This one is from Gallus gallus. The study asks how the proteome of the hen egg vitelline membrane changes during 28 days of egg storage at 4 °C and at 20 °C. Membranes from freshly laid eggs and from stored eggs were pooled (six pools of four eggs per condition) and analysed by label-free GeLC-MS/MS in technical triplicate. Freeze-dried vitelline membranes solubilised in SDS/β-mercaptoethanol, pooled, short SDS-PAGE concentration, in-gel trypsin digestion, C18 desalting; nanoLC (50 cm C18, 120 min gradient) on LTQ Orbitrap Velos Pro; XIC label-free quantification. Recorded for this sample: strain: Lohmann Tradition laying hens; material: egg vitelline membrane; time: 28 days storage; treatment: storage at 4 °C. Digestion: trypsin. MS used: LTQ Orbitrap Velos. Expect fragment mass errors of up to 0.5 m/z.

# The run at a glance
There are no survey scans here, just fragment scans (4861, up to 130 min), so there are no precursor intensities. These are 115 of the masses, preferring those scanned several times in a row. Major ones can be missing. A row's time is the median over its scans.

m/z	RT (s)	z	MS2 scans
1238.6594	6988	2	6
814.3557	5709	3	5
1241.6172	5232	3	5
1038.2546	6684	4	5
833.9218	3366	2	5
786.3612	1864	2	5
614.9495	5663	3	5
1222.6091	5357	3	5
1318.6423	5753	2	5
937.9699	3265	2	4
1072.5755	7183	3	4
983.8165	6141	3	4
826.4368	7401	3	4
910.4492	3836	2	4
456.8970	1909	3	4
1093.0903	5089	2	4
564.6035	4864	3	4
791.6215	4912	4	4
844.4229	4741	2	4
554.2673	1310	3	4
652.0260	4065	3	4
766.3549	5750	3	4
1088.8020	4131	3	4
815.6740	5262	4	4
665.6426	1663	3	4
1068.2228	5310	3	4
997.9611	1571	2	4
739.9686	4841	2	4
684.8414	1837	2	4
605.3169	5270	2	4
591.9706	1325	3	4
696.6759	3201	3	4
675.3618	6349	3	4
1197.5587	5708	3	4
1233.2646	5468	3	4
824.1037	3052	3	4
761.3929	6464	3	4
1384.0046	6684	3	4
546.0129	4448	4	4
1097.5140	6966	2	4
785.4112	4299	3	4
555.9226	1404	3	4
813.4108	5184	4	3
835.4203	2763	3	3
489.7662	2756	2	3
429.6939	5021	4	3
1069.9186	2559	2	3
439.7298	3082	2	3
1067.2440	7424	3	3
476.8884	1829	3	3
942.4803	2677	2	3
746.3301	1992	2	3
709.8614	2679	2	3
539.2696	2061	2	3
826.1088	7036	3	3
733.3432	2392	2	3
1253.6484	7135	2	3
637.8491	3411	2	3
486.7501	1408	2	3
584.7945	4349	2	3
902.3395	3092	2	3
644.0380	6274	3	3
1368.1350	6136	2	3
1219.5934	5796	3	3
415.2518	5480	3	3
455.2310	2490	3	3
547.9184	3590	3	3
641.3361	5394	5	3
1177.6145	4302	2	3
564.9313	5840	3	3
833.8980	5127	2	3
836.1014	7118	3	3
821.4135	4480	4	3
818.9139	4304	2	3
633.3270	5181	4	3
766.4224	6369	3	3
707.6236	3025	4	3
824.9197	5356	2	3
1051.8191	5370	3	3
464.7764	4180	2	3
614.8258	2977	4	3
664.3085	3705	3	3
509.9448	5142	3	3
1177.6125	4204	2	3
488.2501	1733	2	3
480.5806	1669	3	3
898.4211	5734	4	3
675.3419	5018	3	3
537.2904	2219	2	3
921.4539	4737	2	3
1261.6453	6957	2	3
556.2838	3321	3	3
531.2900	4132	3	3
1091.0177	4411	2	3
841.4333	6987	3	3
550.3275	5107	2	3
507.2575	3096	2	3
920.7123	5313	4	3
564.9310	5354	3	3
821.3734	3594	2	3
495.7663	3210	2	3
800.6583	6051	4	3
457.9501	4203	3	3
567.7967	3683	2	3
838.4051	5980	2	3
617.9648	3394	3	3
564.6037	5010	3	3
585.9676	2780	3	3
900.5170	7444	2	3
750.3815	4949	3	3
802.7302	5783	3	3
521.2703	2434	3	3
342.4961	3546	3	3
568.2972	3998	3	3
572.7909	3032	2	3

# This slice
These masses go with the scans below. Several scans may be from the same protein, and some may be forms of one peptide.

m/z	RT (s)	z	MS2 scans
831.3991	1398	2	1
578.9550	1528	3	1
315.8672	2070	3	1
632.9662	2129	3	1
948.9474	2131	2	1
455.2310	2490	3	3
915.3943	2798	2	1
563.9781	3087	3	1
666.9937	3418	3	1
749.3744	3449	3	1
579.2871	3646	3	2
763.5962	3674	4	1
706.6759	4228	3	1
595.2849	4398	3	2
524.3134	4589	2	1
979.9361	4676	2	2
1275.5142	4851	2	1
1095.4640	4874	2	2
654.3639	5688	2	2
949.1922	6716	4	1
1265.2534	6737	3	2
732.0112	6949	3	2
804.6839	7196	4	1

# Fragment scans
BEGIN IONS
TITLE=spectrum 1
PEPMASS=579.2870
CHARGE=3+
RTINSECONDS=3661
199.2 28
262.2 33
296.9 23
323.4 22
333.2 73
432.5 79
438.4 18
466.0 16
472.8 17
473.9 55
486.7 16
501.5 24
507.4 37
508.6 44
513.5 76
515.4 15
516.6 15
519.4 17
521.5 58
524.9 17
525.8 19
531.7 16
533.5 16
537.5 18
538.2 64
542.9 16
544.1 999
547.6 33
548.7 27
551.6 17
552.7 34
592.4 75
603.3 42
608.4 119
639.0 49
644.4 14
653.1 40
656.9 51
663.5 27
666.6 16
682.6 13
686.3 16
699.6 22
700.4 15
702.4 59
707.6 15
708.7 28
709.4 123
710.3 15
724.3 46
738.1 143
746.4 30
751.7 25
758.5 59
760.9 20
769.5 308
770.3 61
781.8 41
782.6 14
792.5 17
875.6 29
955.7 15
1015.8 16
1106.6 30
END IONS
What each peak is:
b2	199.2
y2	262.2
y5(2+)	296.9
y3	333.2
y4	432.5
b5	521.5
y5	592.4
y10(2+)	608.4
b11(2+)	653.1
b12(2+)	702.4
b13(2+)	738.1
y13(2+)	769.5
Suggested sequence: VVPPQPYYEAC(+57.02)VASR
Certainty: 0.99
From: Mucin-5B (MUC5B, Q98UI9)

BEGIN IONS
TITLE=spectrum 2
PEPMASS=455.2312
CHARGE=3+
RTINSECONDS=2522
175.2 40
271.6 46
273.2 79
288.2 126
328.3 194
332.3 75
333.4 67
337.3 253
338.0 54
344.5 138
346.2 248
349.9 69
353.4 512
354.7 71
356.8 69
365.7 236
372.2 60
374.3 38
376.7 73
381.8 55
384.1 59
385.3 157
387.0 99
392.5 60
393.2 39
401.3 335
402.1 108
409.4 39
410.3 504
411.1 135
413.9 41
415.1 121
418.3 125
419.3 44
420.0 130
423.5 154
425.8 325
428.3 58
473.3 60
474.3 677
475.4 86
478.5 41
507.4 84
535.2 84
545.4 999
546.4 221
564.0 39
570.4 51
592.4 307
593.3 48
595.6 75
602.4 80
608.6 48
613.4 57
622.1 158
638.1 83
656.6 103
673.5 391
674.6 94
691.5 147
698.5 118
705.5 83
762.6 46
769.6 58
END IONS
What each peak is: no ion series assigned
Suggested sequence: not identified

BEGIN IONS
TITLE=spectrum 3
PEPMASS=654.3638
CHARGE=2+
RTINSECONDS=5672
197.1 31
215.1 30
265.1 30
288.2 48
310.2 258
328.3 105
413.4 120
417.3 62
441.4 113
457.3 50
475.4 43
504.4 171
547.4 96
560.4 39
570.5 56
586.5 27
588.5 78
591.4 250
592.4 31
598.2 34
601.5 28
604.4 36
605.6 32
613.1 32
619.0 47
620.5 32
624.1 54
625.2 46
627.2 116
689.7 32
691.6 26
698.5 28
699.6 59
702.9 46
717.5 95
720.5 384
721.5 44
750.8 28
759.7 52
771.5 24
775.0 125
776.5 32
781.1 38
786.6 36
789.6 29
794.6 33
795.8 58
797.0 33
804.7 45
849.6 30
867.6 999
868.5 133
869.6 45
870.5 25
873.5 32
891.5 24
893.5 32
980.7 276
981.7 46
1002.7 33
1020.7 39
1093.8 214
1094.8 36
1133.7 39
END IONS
What each peak is:
b2-H2O	197.1
y2	288.2
b3-H2O	310.2
b3	328.3
a4	413.4
y3	417.3
b4	441.4
y4	504.4
y9(2+)	547.4
a5	560.4
b5-H2O	570.5
b5	588.5
y5	591.4
y5+i	592.4
b6-H2O	699.6
b6	717.5
y6	720.5
y6+i	721.5
a7	776.5
y7	867.6
y7+i	868.5
b8-H2O	873.5
b8	891.5
y8	980.7
y8+i	981.7
b9	1020.7
y9	1093.8
y9+i	1094.8
b10	1133.7
Suggested sequence: ITLIFESSEIR
Certainty: 0.99
From: Mucin-5B (MUC5B, Q98UI9)

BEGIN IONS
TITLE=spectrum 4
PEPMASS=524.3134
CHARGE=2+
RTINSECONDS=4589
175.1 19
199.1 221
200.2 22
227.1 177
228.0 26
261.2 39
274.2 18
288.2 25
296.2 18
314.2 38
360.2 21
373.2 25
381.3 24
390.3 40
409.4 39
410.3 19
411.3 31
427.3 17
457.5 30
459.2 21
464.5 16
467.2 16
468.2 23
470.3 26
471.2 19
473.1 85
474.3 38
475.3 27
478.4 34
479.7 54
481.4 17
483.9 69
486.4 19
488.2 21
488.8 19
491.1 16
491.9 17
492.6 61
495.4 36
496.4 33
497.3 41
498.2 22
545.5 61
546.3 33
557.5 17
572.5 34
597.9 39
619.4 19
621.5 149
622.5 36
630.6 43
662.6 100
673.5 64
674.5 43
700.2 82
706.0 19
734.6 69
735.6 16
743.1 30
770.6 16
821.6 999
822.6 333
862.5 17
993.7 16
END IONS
What each peak is:
a2	199.1
b2	227.1
y2	261.2
b3	314.2
y3	360.2
b4-H2O	409.4
y7(2+)	411.3
y5	621.5
y5+i	622.5
y6	734.6
y6+i	735.6
y7	821.6
y7+i	822.6
Suggested sequence: LISINFVNK
Certainty: 0.98
From: Slit homolog 2 protein (SLIT2, A0A8V0Y6V4)

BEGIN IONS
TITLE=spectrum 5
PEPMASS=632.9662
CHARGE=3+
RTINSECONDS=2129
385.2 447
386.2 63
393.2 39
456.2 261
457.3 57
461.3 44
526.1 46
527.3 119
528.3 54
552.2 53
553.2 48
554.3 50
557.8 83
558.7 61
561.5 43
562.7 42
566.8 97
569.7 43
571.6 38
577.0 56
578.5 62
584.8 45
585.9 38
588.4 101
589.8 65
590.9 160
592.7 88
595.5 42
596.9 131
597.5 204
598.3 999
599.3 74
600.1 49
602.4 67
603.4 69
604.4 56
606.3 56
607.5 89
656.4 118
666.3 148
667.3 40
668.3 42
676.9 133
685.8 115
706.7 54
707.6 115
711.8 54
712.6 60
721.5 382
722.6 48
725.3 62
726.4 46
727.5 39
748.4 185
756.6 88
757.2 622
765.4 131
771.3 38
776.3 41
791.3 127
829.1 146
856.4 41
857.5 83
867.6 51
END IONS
What each peak is:
y3	385.2
y3+i	386.2
y4	456.2
y4+i	457.3
y5	527.3
y5+i	528.3
y11-H2O(2+)	557.8
y11(2+)	566.8
y12-H2O(2+)	607.5
y6	656.4
b7	666.3
b7+i	667.3
b14-H2O(2+)	676.9
b15(2+)	721.5
b16(2+)	757.2
b8	765.4
Suggested sequence: HGEDAGVVC(+57.02)SGTAEAAPLR
Certainty: 0.90
From: Soluble scavenger receptor cysteine-rich domain-containing protein SSC5D (CD163L, A0A8V0XR98)

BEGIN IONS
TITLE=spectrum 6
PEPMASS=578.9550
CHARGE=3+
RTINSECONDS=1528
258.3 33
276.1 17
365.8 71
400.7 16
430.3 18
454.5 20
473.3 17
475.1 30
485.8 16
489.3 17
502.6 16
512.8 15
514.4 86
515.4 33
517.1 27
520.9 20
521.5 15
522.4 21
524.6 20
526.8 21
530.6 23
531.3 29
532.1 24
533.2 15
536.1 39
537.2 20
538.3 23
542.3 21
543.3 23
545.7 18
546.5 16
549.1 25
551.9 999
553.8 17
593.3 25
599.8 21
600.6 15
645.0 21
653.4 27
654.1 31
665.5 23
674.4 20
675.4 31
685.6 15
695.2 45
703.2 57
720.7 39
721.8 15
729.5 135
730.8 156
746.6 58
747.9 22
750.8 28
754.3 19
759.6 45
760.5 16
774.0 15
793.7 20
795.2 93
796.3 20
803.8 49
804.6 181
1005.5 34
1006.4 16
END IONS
What each peak is:
y9(2+)	531.3
y5	593.3
y10(2+)	599.8
b10(2+)	653.4
y12(2+)	730.8
b12(2+)	759.6
b13(2+)	795.2
y13(2+)	803.8
b8	1005.5
b8+i	1006.4
Suggested sequence: KFNFHGNC(+57.02)HYVLAK
Certainty: 0.99
From: Mucin-5B (MUC5B, Q98UI9)

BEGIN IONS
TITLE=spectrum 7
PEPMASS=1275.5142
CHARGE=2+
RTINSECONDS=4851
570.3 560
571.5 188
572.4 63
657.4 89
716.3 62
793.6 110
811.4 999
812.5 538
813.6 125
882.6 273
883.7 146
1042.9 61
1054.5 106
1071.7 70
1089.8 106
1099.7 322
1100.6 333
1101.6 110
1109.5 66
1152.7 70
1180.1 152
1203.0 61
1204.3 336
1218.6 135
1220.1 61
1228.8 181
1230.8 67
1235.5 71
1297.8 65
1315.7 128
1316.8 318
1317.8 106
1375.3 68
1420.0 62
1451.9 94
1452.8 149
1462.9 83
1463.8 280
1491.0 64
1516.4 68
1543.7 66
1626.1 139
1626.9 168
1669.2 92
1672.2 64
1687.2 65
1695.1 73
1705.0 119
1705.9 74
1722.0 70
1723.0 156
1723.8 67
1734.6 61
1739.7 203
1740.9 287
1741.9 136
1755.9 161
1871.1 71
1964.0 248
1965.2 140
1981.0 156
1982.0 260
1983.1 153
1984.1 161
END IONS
What each peak is:
y5	570.3
y5+i	571.5
y6	657.4
y8-H2O	793.6
y8	811.4
y8+i	812.5
y9	882.6
y9+i	883.7
b9-NH3	1071.7
y11	1099.7
b10-NH3	1218.6
y12	1228.8
b10	1235.5
y13-H2O	1297.8
y13	1315.7
b12	1451.9
y14	1462.9
b15	1739.7
b18	1981.0
Suggested sequence: TGTC(+57.02)NFDEYFSEGC(+57.02)APGSPPNSR
Certainty: 0.90
From: Ovotransferrin (P02789)

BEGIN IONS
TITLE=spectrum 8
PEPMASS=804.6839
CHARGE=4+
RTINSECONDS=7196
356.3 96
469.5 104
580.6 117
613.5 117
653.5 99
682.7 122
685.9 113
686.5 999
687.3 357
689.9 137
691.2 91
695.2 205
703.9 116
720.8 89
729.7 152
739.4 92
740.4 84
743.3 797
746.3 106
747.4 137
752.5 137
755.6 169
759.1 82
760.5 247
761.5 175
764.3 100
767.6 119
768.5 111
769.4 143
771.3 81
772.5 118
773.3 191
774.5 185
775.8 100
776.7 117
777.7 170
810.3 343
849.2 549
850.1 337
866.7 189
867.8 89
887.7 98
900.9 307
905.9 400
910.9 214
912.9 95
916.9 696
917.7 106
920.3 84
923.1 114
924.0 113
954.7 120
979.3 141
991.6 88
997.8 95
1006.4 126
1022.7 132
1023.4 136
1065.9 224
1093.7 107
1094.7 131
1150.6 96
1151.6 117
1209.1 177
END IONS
What each peak is:
b3	356.3
y12(2+)	686.5
y13(2+)	743.3
b14(2+)	760.5
b15(2+)	810.3
y15(2+)	849.2
b16(2+)	866.7
y16(2+)	905.9
y25(3+)	916.9
b17(2+)	923.1
y17(2+)	979.3
y18(2+)	1022.7
b20(2+)	1093.7
Suggested sequence: ILELPYASGDLSM(+15.99)LVLLPDEVSGLERIEK
Certainty: 0.90
From: Ovalbumin-related protein Y (SERPINB14B, P01014)

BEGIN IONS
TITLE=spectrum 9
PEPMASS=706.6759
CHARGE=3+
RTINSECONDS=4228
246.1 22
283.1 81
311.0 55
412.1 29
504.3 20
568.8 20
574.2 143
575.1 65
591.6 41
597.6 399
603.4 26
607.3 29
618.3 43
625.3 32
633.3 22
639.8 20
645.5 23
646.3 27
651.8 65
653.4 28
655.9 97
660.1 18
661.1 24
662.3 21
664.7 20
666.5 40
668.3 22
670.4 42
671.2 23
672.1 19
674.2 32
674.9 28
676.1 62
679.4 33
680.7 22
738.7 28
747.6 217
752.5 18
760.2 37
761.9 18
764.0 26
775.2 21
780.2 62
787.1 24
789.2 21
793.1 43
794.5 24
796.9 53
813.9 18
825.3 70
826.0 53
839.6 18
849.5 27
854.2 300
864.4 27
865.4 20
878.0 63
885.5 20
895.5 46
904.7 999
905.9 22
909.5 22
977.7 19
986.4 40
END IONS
What each peak is:
y2	246.1
a2	283.1
b2	311.0
b3	412.1
y4	504.3
y11(2+)	618.3
b6	625.3
y6	646.3
y13(2+)	747.6
y14(2+)	796.9
y15(2+)	825.3
y16(2+)	854.2
y17(2+)	904.7
Suggested sequence: FYTGGVEEVNFKTAAEEAR
Certainty: 0.99
From: Ovalbumin-related protein Y (SERPINB14B, P01014)

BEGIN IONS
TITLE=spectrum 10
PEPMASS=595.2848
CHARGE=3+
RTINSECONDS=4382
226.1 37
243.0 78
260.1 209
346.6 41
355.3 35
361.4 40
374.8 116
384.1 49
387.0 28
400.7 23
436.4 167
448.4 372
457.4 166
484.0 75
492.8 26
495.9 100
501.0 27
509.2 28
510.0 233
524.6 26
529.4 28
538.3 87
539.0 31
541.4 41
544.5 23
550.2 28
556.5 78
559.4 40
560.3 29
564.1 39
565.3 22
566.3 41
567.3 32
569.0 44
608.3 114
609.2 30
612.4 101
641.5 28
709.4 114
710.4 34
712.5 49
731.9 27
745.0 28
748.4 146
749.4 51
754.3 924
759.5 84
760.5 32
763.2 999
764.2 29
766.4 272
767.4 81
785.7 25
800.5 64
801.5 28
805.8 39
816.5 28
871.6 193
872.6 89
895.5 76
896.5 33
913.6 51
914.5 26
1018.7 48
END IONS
What each peak is:
b2	260.1
y2	361.4
b8(2+)	436.4
y3	448.4
y7(2+) or a4	457.4
y8(2+)	492.8
b9(2+)	510.0
b10(2+)	538.3
y4	608.3
y4+i	609.2
y5	709.4
y5+i	710.4
y6-H2O	748.4
y13-H2O(2+)	754.3
y13(2+)	763.2
y6	766.4
y6+i	767.4
b7	800.5
b7+i	801.5
b8	871.6
b8+i	872.6
y7-H2O	895.5
y7	913.6
y7+i	914.5
b9	1018.7
Suggested sequence: VC(+57.02)PKPFAAFGTC(+57.02)SWR
Certainty: 0.99
From: Gallinacin-11 (GAL11, Q6IV20)

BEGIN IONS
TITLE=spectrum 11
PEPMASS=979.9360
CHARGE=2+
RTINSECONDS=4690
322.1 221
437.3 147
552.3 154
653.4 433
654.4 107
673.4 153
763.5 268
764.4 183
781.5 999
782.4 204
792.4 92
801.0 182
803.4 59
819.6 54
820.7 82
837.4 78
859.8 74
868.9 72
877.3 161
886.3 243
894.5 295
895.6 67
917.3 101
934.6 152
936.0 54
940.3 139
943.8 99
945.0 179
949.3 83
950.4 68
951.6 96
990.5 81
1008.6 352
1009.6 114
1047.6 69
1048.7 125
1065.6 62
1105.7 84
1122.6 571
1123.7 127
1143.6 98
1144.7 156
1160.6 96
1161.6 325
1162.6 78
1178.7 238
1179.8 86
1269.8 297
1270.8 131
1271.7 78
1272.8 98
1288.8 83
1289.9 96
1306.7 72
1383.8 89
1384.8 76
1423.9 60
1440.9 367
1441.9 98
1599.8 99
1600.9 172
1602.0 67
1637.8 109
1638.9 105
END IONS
What each peak is:
y3	437.3
y4	552.3
y5	653.4
y5+i	654.4
b7-NH3	673.4
y6-H2O	763.5
y6	781.5
y6+i	782.4
y13(2+)	801.0
b8-H2O	819.6
b8	837.4
y15(2+)	886.3
y7	894.5
y7+i	895.6
b9	951.6
y8-H2O	990.5
y8	1008.6
y8+i	1009.6
b10-H2O	1047.6
b10	1065.6
y9-NH3	1105.7
y9	1122.6
y9+i	1123.7
b11-H2O	1160.6
b11-NH3	1161.6
b11-NH3+i	1162.6
b11	1178.7
b11+i	1179.8
y10	1269.8
y10+i	1270.8
b12-H2O	1288.8
b12	1306.7
y11	1383.8
y11+i	1384.8
y12-NH3	1423.9
y12	1440.9
y12+i	1441.9
y13	1600.9
y13+i	1602.0
b15	1637.8
b15+i	1638.9
Suggested sequence: TSGLC(+57.02)GNFNNIQTDDFR
Certainty: 0.99
From: Mucin-5B (MUC5B, Q98UI9)

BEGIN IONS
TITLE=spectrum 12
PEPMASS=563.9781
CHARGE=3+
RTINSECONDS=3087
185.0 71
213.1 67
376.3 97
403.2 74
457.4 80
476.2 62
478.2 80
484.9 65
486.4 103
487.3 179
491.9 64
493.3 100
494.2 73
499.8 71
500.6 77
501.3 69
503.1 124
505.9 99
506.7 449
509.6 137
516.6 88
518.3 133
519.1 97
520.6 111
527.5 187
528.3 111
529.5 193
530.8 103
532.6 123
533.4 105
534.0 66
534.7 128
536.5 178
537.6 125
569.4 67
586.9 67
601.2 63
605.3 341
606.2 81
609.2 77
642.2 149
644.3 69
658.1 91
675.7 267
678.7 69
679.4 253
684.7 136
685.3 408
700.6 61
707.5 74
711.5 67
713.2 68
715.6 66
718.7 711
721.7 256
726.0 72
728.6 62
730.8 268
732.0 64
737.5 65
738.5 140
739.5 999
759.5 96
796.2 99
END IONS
What each peak is:
y4	518.3
b9-H2O(2+)	534.7
y5	605.3
y5+i	606.2
y11(2+)	675.7
b12-H2O(2+)	685.3
y6-H2O	700.6
y6	718.7
y12(2+)	739.5
y13(2+)	796.2
Suggested sequence: VLQLM(+15.99)ENKISTIER
Certainty: 0.99
From: Slit homolog 2 protein (SLIT2, A0A8V0Y6V4)

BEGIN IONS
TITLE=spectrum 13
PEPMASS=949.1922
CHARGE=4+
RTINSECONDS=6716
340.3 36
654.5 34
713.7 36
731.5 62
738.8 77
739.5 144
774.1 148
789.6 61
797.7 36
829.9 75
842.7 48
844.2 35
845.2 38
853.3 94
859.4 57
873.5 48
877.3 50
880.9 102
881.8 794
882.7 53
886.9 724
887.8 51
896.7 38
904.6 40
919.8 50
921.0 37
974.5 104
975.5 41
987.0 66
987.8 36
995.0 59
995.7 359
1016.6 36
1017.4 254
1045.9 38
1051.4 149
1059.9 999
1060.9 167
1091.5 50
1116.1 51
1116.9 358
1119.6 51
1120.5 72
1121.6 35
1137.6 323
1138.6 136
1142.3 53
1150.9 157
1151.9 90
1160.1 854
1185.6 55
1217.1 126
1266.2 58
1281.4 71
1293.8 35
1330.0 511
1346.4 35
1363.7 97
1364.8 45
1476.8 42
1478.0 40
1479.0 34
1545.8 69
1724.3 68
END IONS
What each peak is:
y6	739.5
y14(2+)	853.3
b7	859.4
y23-H2O(3+) or y23-NH3(3+)	880.9
y15(2+)	881.8
y23(3+)	886.9
b8	974.5
y17(2+)	995.0
b17(2+)	1017.4
y18(2+)	1059.9
y19(2+)	1116.1
b9-H2O	1119.6
b9-NH3	1120.5
b9-NH3+i	1121.6
b9	1137.6
b9+i	1138.6
b11	1363.7
b11+i	1364.8
b12	1476.8
b13-H2O	1545.8
Suggested sequence: QIEC(+57.02)QAEDYPEISIEQVGQVVQC(+57.02)DVHYGLVC(+57.02)K
Certainty: 0.90
From: VWFD domain-containing protein (MUC5ACL, A0A8V0ZNE4)

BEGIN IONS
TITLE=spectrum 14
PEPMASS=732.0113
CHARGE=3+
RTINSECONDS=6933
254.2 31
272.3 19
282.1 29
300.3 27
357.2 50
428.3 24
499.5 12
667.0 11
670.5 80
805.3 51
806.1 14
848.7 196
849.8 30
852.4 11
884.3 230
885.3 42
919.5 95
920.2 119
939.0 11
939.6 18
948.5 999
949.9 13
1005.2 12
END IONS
What each peak is:
b3-H2O	282.1
b3	300.3
b4	357.2
b5	428.3
y12(2+)	805.3
y13(2+)	848.7
y14(2+)	884.3
y15(2+)	919.5
Suggested sequence: (+42.01)-GSIGAASM(+15.99)EFC(+57.02)FDVFKELK
Certainty: 0.90
From: Ovalbumin (SERPINB14, P01012)

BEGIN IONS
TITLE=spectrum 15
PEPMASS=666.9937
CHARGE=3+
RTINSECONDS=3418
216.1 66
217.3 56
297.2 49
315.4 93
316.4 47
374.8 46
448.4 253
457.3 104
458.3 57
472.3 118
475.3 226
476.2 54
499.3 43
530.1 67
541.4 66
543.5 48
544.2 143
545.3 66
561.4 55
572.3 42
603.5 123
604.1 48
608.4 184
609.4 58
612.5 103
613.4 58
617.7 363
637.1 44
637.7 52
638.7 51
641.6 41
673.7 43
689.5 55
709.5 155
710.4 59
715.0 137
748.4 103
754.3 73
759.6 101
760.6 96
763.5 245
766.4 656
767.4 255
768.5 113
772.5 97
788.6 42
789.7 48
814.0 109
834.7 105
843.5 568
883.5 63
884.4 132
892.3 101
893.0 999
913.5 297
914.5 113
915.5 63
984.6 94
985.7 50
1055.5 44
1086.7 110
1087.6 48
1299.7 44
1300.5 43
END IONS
Against scan 10, this peptide measures about 215.13 Da heavier. The peaks in common include that scan's y3, y4, y5, y6 and y7. Shifted by that mass, divided by the ion's charge: scan 10's b2 to 475.3 (b4 here), b8 to 1086.7 (b10 here), b8(2+) to 544.2 (b10(2+) here), b9(2+) to 617.7 (b11(2+) here).
What each peak is:
b2	216.1
b3	315.4
y3	448.4
b4-H2O or y7(2+)	457.3
b4	475.3
b4+i	476.2
b10(2+)	544.2
b5	572.3
y4	608.4
y4+i	609.4
b11(2+)	617.7
b12-H2O(2+)	637.1
y5	709.5
y5+i	710.4
y6-H2O	748.4
y6	766.4
y6+i	767.4
y15-H2O(2+)	883.5
y15(2+)	892.3
y7	913.5
y7+i	914.5
y8	984.6
y8+i	985.7
y9	1055.5
b10	1086.7
b10+i	1087.6
y11	1299.7
y11+i	1300.5
Suggested sequence: SKVC(+57.02)PKPFAAFGTC(+57.02)SWR
Certainty: 0.99
From: Gallinacin-11 (GAL11, Q6IV20)

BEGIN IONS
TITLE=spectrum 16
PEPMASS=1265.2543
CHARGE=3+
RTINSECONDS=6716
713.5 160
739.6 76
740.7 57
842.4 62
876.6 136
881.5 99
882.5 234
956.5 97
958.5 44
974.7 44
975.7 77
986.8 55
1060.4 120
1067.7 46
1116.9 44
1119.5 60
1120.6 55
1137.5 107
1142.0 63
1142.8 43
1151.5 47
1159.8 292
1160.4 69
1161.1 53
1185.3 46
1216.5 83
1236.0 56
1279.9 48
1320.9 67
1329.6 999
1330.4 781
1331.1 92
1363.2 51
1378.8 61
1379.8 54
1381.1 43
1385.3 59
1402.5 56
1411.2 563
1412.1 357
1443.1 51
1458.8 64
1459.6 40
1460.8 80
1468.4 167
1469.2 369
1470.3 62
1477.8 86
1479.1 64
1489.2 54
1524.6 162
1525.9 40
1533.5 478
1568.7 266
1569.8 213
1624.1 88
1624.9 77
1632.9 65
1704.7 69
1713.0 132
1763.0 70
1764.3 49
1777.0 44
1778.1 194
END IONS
Same neutral mass as scan 13, at another charge and at about the same time. Recurring here: scan 13's b8, b9 and y15(2+).
What each peak is:
b6-NH3	713.5
b7-NH3	842.4
y7	876.6
y15(2+)	881.5
b8-H2O	956.5
b8	974.7
y8	975.7
b9-H2O	1119.5
b9	1137.5
y20(2+)	1159.8
y21(2+) or b10-H2O	1216.5
y23(2+)	1329.6
y11	1378.8
y11+i	1379.8
y24(2+)	1411.2
b12-H2O	1458.8
b12-H2O+i	1459.6
y12-NH3	1460.8
y25(2+)	1468.4
y12	1477.8
y27(2+)	1568.7
y30(2+)	1777.0
a15	1778.1
Suggested sequence: QIEC(+57.02)QAEDYPEISIEQVGQVVQC(+57.02)DVHYGLVC(+57.02)K
Certainty: 0.90
From: VWFD domain-containing protein (MUC5ACL, A0A8V0ZNE4)

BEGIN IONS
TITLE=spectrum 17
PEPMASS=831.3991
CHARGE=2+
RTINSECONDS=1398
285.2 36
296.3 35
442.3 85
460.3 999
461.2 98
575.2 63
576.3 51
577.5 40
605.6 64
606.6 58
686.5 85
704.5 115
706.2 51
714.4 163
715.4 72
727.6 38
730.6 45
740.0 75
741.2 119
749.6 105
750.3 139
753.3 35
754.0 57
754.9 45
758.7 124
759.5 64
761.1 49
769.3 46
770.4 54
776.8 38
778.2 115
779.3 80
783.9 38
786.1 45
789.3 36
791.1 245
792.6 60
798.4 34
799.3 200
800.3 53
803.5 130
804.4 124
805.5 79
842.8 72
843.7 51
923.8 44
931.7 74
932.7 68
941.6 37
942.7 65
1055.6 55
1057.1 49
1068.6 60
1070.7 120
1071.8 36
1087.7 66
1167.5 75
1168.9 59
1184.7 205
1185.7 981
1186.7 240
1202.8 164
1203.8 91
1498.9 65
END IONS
What each peak is:
y4-H2O	442.3
y4	460.3
y4+i	461.2
y5	575.2
y6-H2O	686.5
y6	704.5
b6-NH3	714.4
b6-NH3+i	715.4
b13(2+) or y13-H2O(2+)	758.7
y7	803.5
y8	931.7
b8-NH3	941.6
y9	1068.6
b9-NH3	1070.7
b9-NH3+i	1071.8
b9	1087.7
b10-H2O	1184.7
b10-NH3	1185.7
b10-NH3+i	1186.7
b10	1202.8
b10+i	1203.8
b13-NH3	1498.9
Suggested sequence: QFGNFHKVEDPSEK
Certainty: 0.99
From: Mucin-5B (MUC5B, Q98UI9)

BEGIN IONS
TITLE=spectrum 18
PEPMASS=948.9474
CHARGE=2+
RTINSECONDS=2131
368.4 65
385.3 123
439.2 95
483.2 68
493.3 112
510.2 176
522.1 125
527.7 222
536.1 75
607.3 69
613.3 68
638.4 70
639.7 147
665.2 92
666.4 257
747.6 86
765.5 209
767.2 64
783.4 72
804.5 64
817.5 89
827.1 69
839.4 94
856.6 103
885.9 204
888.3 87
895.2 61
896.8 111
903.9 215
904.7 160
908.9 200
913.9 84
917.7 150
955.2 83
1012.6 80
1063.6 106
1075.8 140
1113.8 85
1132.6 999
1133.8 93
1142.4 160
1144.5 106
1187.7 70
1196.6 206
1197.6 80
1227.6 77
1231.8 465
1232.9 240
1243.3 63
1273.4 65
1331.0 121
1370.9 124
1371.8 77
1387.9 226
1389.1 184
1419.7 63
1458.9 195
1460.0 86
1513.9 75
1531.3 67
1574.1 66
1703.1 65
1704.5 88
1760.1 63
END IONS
The same neutral mass as scan 5, at another charge and at about the same time. The peaks in common include that scan's b7, b8, y3 and y5.
What each peak is:
y3-NH3	368.4
y3	385.3
b4	439.2
b5	510.2
y5	527.7
b7	666.4
b8-H2O	747.6
b8	765.5
y9	885.9
b10	1012.6
y11	1132.6
y11+i	1133.8
y12	1231.8
y12+i	1232.9
y13	1331.0
b14 or y14-NH3	1370.9
y14	1387.9
y15	1458.9
y15+i	1460.0
y16	1574.1
y17	1703.1
y18	1760.1
Suggested sequence: HGEDAGVVC(+57.02)SGTAEAAPLR
Certainty: 0.99
From: Soluble scavenger receptor cysteine-rich domain-containing protein SSC5D (CD163L, A0A8V0XR98)

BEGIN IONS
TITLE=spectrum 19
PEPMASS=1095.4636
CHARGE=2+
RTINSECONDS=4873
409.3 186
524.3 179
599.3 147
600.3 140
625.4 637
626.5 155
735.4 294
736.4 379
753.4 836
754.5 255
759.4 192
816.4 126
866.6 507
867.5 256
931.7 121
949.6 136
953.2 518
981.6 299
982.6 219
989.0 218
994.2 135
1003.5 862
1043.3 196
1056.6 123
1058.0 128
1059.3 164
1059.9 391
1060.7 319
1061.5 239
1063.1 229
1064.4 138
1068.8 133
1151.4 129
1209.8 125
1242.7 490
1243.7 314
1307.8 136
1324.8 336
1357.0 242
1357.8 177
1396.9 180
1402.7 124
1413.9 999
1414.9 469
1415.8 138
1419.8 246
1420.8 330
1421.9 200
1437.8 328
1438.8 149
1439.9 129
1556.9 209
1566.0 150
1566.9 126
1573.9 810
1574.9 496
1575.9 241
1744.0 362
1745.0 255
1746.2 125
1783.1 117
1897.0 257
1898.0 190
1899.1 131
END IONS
What each peak is:
y3	409.3
y4	524.3
b6-H2O	599.3
y5	625.4
y5+i	626.5
y6	753.4
y6+i	754.5
b7-H2O	759.4
b8-H2O	816.4
y7	866.6
y7+i	867.5
b9-NH3	931.7
y8	981.6
y8+i	982.6
b11	1209.8
y10	1242.7
y10+i	1243.7
b12-NH3	1307.8
b12	1324.8
y11	1357.0
y11+i	1357.8
y12	1413.9
y12+i	1414.9
b13-H2O	1419.8
b13	1437.8
b13+i	1438.8
y13-NH3	1556.9
b14	1566.0
b14+i	1566.9
y13	1573.9
y13+i	1574.9
y15	1744.0
y15+i	1745.0
b17	1897.0
b17+i	1898.0
Suggested sequence: GQTC(+57.02)GLC(+57.02)GNFNDIQTDDFK
Certainty: 0.99
From: VWFD domain-containing protein (MUC5ACL, A0A8V0ZNE4)

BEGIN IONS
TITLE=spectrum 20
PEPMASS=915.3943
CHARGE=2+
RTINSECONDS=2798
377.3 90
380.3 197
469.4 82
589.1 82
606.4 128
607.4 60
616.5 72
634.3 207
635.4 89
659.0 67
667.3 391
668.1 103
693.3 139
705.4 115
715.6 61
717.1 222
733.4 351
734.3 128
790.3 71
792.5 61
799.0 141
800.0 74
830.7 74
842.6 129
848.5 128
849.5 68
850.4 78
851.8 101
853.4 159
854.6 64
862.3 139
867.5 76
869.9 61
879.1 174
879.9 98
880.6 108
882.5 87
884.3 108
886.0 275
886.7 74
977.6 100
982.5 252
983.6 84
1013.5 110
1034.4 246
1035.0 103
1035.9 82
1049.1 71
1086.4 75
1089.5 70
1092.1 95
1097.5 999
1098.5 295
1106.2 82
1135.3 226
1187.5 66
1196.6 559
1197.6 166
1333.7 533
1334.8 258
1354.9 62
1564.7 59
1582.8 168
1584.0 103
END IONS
What each peak is:
y3	377.3
b3-H2O	380.3
a4	469.4
a5	606.4
b5-H2O	616.5
b5	634.3
b5+i	635.4
y11(2+)	667.3
y6	693.3
a6	705.4
b6-H2O	715.6
y12(2+)	717.1
b6	733.4
b6+i	734.3
b7	848.5
b7+i	849.5
y7	853.4
y7+i	854.6
b8	977.6
y8	982.5
y8+i	983.6
y9	1097.5
y9+i	1098.5
y10	1196.6
y10+i	1197.6
y11	1333.7
y11+i	1334.8
b13-H2O	1564.7
b13	1582.8
b13+i	1584.0
Suggested sequence: FSYVHVDEC(+57.02)GC(+57.02)VETK
Certainty: 0.99
From: Mucin-5B (MUC5B, Q98UI9)

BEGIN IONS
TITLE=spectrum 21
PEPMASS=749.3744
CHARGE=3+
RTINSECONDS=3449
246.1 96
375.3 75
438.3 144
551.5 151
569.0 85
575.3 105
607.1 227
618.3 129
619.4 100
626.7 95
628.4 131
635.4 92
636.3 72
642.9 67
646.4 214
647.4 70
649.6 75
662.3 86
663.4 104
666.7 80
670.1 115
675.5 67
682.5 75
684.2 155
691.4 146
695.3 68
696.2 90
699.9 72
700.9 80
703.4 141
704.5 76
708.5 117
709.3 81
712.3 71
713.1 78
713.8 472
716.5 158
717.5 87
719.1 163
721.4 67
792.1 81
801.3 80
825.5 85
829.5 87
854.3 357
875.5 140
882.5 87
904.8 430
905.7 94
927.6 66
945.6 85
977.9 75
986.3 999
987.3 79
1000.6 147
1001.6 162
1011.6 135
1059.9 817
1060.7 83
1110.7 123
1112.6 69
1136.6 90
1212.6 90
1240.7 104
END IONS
Against scan 9, this peptide measures about 128.10 Da heavier. Shared peaks include that scan's y6, y11(2+), y15(2+), y16(2+) and y17(2+).
What each peak is:
y3	375.3
y8(2+)	438.3
y10(2+)	569.0
y5	575.3
y11(2+)	618.3
y6-H2O	628.4
y6	646.4
y6+i	647.4
b14-H2O(2+)	792.1
b14(2+)	801.3
y15(2+)	825.5
y16(2+)	854.3
y8	875.5
b8	882.5
y17(2+)	904.8
b17-H2O(2+)	927.6
y18(2+)	986.3
b9	1011.6
y19(2+)	1059.9
b10	1110.7
y10	1136.6
Suggested sequence: KFYTGGVEEVNFKTAAEEAR
Certainty: 0.99
From: Ovalbumin-related protein Y (SERPINB14B, P01014)

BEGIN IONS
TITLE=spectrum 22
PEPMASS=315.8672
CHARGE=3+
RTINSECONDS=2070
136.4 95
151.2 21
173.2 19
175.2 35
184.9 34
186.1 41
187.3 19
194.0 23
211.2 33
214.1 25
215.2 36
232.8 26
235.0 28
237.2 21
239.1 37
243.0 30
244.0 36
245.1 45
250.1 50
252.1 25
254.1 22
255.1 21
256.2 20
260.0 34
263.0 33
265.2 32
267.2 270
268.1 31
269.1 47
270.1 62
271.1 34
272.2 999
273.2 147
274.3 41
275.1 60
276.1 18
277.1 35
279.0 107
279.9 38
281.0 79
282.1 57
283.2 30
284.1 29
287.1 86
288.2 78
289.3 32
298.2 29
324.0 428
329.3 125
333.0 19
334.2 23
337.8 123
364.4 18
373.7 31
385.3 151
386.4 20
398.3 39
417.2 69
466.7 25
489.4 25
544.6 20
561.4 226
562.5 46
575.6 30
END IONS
What each peak is:
immonium Y	136.4
y1	175.2
y2	272.2
y5(2+)	324.0
b5(2+)	337.8
y3	385.3
y3+i	386.4
b3	398.3
b4	561.4
b4+i	562.5
Suggested sequence: IK(+57.02)VYLPR
Certainty: 0.45
Next best: (+57.02)-IKVYLPR 0.45
From: Ovalbumin (SERPINB14, P01012)

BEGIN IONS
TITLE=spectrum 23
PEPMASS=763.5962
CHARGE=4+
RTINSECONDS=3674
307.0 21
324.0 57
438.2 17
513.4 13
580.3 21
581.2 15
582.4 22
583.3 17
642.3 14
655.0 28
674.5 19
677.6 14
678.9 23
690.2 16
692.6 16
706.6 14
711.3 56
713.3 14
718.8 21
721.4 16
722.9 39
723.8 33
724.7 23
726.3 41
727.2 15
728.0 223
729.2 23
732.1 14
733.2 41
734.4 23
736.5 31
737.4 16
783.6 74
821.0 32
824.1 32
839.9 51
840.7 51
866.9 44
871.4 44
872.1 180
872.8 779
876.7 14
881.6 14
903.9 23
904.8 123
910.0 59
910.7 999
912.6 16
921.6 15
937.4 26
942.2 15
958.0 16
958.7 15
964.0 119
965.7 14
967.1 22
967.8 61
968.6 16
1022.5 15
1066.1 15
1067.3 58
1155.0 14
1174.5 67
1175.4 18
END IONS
What each peak is:
y2	307.0
b2	324.0
y9(2+)	580.3
y6	733.2
y6+i	734.4
y22(3+) or b22-H2O(3+)	872.1
y14(2+)	903.9
Suggested sequence: YC(+57.02)NPGISEPVKIENYQHC(+57.02)EPSELC(+57.02)K
Certainty: 0.99
From: Mucin-5B (MUC5B, Q98UI9)

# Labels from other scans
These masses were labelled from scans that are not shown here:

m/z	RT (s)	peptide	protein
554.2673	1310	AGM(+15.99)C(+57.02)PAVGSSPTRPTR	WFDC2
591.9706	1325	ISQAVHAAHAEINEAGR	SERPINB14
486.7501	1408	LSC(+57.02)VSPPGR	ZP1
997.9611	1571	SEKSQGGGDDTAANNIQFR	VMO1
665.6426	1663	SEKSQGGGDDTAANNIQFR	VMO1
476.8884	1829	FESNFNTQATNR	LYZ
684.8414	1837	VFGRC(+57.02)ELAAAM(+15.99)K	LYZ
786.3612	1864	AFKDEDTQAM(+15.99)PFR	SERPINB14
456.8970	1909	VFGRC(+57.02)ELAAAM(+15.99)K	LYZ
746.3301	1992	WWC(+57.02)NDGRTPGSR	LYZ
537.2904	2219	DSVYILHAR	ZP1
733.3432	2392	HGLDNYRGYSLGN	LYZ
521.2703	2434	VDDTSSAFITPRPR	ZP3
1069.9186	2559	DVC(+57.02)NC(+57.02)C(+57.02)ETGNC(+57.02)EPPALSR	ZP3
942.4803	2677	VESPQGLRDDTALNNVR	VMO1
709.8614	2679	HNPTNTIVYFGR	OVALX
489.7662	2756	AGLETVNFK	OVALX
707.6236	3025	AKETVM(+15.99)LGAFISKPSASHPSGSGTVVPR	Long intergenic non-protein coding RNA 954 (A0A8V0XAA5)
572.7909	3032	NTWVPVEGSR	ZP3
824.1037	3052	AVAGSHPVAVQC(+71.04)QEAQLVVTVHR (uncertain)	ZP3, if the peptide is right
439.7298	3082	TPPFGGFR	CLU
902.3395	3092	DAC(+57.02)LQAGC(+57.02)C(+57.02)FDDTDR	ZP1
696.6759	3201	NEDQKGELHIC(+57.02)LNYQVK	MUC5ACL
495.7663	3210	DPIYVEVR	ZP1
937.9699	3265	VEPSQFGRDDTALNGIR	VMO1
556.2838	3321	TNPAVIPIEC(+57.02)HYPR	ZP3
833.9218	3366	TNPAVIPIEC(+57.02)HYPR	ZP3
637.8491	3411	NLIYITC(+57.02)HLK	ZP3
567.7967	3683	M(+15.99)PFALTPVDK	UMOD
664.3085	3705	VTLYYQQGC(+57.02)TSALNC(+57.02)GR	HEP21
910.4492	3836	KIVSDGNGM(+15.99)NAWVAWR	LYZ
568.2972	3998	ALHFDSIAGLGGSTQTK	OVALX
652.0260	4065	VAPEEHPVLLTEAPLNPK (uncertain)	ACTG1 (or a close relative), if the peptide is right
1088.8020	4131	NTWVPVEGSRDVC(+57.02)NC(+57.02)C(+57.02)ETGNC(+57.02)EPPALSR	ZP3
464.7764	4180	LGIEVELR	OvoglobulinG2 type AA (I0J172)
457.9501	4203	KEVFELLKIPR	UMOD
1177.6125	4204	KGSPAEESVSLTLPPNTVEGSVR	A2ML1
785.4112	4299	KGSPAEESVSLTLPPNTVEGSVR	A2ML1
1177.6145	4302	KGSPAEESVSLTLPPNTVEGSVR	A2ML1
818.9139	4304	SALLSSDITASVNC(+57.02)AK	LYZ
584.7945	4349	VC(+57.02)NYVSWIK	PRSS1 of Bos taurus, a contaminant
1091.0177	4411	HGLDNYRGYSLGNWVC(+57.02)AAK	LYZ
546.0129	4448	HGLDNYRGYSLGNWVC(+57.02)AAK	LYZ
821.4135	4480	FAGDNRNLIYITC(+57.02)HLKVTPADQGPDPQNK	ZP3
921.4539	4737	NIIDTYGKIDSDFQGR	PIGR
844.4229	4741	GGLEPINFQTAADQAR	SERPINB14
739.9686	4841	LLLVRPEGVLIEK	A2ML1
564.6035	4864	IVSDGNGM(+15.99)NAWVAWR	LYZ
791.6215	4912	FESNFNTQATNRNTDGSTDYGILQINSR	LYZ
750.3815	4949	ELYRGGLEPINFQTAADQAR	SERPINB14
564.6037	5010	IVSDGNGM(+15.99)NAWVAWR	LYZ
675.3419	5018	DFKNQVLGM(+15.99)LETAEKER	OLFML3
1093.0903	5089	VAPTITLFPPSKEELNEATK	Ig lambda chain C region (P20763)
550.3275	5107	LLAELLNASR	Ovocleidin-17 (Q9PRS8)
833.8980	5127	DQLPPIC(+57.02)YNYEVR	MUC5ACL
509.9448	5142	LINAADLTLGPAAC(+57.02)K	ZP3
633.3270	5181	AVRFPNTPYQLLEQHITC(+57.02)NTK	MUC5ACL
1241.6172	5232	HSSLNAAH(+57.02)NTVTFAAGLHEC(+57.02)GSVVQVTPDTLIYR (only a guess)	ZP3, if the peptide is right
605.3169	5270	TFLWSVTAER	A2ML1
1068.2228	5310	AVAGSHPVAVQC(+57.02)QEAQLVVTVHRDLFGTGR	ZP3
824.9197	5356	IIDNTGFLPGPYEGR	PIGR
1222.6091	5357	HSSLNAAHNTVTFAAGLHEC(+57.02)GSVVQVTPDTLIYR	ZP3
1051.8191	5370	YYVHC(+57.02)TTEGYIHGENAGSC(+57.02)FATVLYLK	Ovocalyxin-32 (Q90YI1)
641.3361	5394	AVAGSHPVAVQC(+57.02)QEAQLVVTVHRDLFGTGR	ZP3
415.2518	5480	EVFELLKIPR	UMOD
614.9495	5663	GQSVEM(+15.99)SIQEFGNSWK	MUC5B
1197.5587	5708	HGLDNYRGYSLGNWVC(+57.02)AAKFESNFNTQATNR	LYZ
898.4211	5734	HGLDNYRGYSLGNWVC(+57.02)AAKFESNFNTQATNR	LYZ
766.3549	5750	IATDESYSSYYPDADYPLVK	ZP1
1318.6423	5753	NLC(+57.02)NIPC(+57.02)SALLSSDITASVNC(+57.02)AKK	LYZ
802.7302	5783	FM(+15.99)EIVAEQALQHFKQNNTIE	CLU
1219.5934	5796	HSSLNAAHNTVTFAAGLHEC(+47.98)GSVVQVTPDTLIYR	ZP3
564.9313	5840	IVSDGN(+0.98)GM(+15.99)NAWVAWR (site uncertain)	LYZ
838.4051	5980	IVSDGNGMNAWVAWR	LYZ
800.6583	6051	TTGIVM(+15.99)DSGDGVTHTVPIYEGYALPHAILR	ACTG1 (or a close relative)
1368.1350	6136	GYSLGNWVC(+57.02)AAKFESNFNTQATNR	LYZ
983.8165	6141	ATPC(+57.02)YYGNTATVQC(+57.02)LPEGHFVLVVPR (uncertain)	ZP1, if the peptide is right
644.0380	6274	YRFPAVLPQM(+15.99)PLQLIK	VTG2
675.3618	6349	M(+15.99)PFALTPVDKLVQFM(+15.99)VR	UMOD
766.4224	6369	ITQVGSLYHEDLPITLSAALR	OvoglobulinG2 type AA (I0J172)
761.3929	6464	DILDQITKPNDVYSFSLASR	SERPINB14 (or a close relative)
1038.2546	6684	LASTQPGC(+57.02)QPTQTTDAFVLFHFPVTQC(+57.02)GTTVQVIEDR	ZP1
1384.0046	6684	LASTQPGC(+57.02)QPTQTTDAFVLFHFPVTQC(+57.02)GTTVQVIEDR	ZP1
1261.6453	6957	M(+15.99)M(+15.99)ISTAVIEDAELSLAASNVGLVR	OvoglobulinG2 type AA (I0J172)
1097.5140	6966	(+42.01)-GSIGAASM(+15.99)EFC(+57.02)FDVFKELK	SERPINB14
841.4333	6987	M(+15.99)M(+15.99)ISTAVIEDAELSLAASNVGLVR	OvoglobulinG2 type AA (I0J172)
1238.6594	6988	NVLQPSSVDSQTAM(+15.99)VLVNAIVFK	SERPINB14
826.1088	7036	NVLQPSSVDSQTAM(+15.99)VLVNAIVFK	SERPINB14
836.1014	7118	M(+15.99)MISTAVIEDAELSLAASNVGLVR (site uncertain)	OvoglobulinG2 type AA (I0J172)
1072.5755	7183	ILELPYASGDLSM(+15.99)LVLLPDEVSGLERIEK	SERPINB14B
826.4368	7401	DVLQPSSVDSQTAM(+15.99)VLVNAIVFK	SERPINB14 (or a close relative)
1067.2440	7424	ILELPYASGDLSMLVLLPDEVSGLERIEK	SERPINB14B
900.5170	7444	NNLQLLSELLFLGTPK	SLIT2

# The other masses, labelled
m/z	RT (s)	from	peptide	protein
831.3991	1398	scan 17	QFGNFHKVEDPSEK	MUC5B
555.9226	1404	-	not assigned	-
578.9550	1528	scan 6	KFNFHGNC(+57.02)HYVLAK	MUC5B
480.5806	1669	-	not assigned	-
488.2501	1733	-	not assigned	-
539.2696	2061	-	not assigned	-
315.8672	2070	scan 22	IK(+57.02)VYLPR (site uncertain)	SERPINB14
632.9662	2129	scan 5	HGEDAGVVC(+57.02)SGTAEAAPLR	CD163L
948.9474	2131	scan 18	HGEDAGVVC(+57.02)SGTAEAAPLR	CD163L
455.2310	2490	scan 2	not assigned	-
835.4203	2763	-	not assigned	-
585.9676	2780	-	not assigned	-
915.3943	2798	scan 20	FSYVHVDEC(+57.02)GC(+57.02)VETK	MUC5B
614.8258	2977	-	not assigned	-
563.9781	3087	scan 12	VLQLM(+15.99)ENKISTIER	SLIT2
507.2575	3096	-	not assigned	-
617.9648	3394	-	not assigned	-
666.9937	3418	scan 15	SKVC(+57.02)PKPFAAFGTC(+57.02)SWR	GAL11
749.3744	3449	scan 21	KFYTGGVEEVNFKTAAEEAR	SERPINB14B
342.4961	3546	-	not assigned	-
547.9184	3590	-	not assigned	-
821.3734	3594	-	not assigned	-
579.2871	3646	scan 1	VVPPQPYYEAC(+57.02)VASR	MUC5B
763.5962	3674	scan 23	YC(+57.02)NPGISEPVKIENYQHC(+57.02)EPSELC(+57.02)K	MUC5B
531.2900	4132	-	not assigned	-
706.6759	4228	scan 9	FYTGGVEEVNFKTAAEEAR	SERPINB14B
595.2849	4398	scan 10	VC(+57.02)PKPFAAFGTC(+57.02)SWR	GAL11
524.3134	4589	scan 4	LISINFVNK	SLIT2
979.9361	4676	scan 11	TSGLC(+57.02)GNFNNIQTDDFR	MUC5B
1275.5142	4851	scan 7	TGTC(+57.02)NFDEYFSEGC(+57.02)APGSPPNSR	Ovotransferrin (P02789)
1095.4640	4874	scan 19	GQTC(+57.02)GLC(+57.02)GNFNDIQTDDFK	MUC5ACL
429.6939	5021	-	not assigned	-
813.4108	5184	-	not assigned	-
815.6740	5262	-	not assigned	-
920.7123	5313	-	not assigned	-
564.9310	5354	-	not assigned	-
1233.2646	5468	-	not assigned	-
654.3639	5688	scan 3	ITLIFESSEIR	MUC5B
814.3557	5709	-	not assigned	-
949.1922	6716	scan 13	QIEC(+57.02)QAEDYPEISIEQVGQVVQC(+57.02)DVHYGLVC(+57.02)K	MUC5ACL
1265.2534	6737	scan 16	QIEC(+57.02)QAEDYPEISIEQVGQVVQC(+57.02)DVHYGLVC(+57.02)K	MUC5ACL
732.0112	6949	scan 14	(+42.01)-GSIGAASM(+15.99)EFC(+57.02)FDVFKELK	SERPINB14
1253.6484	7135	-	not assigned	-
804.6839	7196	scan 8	ILELPYASGDLSM(+15.99)LVLLPDEVSGLERIEK	SERPINB14B

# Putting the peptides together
- Scans 1, 3, 6, 11, 17, 20 and 23: 7 peptides of Mucin-5B (MUC5B, Q98UI9). These scans cover residues 188-201, 415-428, 530-546, 925-935, 1611-1635, 1646-1660 and 2088-2102 of its 2108 residues.
- Scans 4 and 12: 2 peptides of Slit homolog 2 protein (SLIT2, A0A8V0Y6V4). These scans cover residues 82-95 and 1163-1171 of its 1533 residues.
- Scans 8, 9 and 21: 3 peptides of Ovalbumin-related protein Y (SERPINB14B, P01014). These scans cover residues 124-143 and 230-258 of its 388 residues.
- Scans 10 and 15: 2 peptides of Gallinacin-11 (GAL11, Q6IV20). These scans cover residues 40-56 of its 104 residues.
- Scans 13, 16 and 19: 2 peptides of VWFD domain-containing protein (MUC5ACL, A0A8V0ZNE4). These scans cover residues 569-587 and 1946-1977 of its 2139 residues.
- Scans 14 and 22: 2 peptides of Ovalbumin (SERPINB14, P01012). These scans cover residues 2-20 and 279-285 of its 386 residues.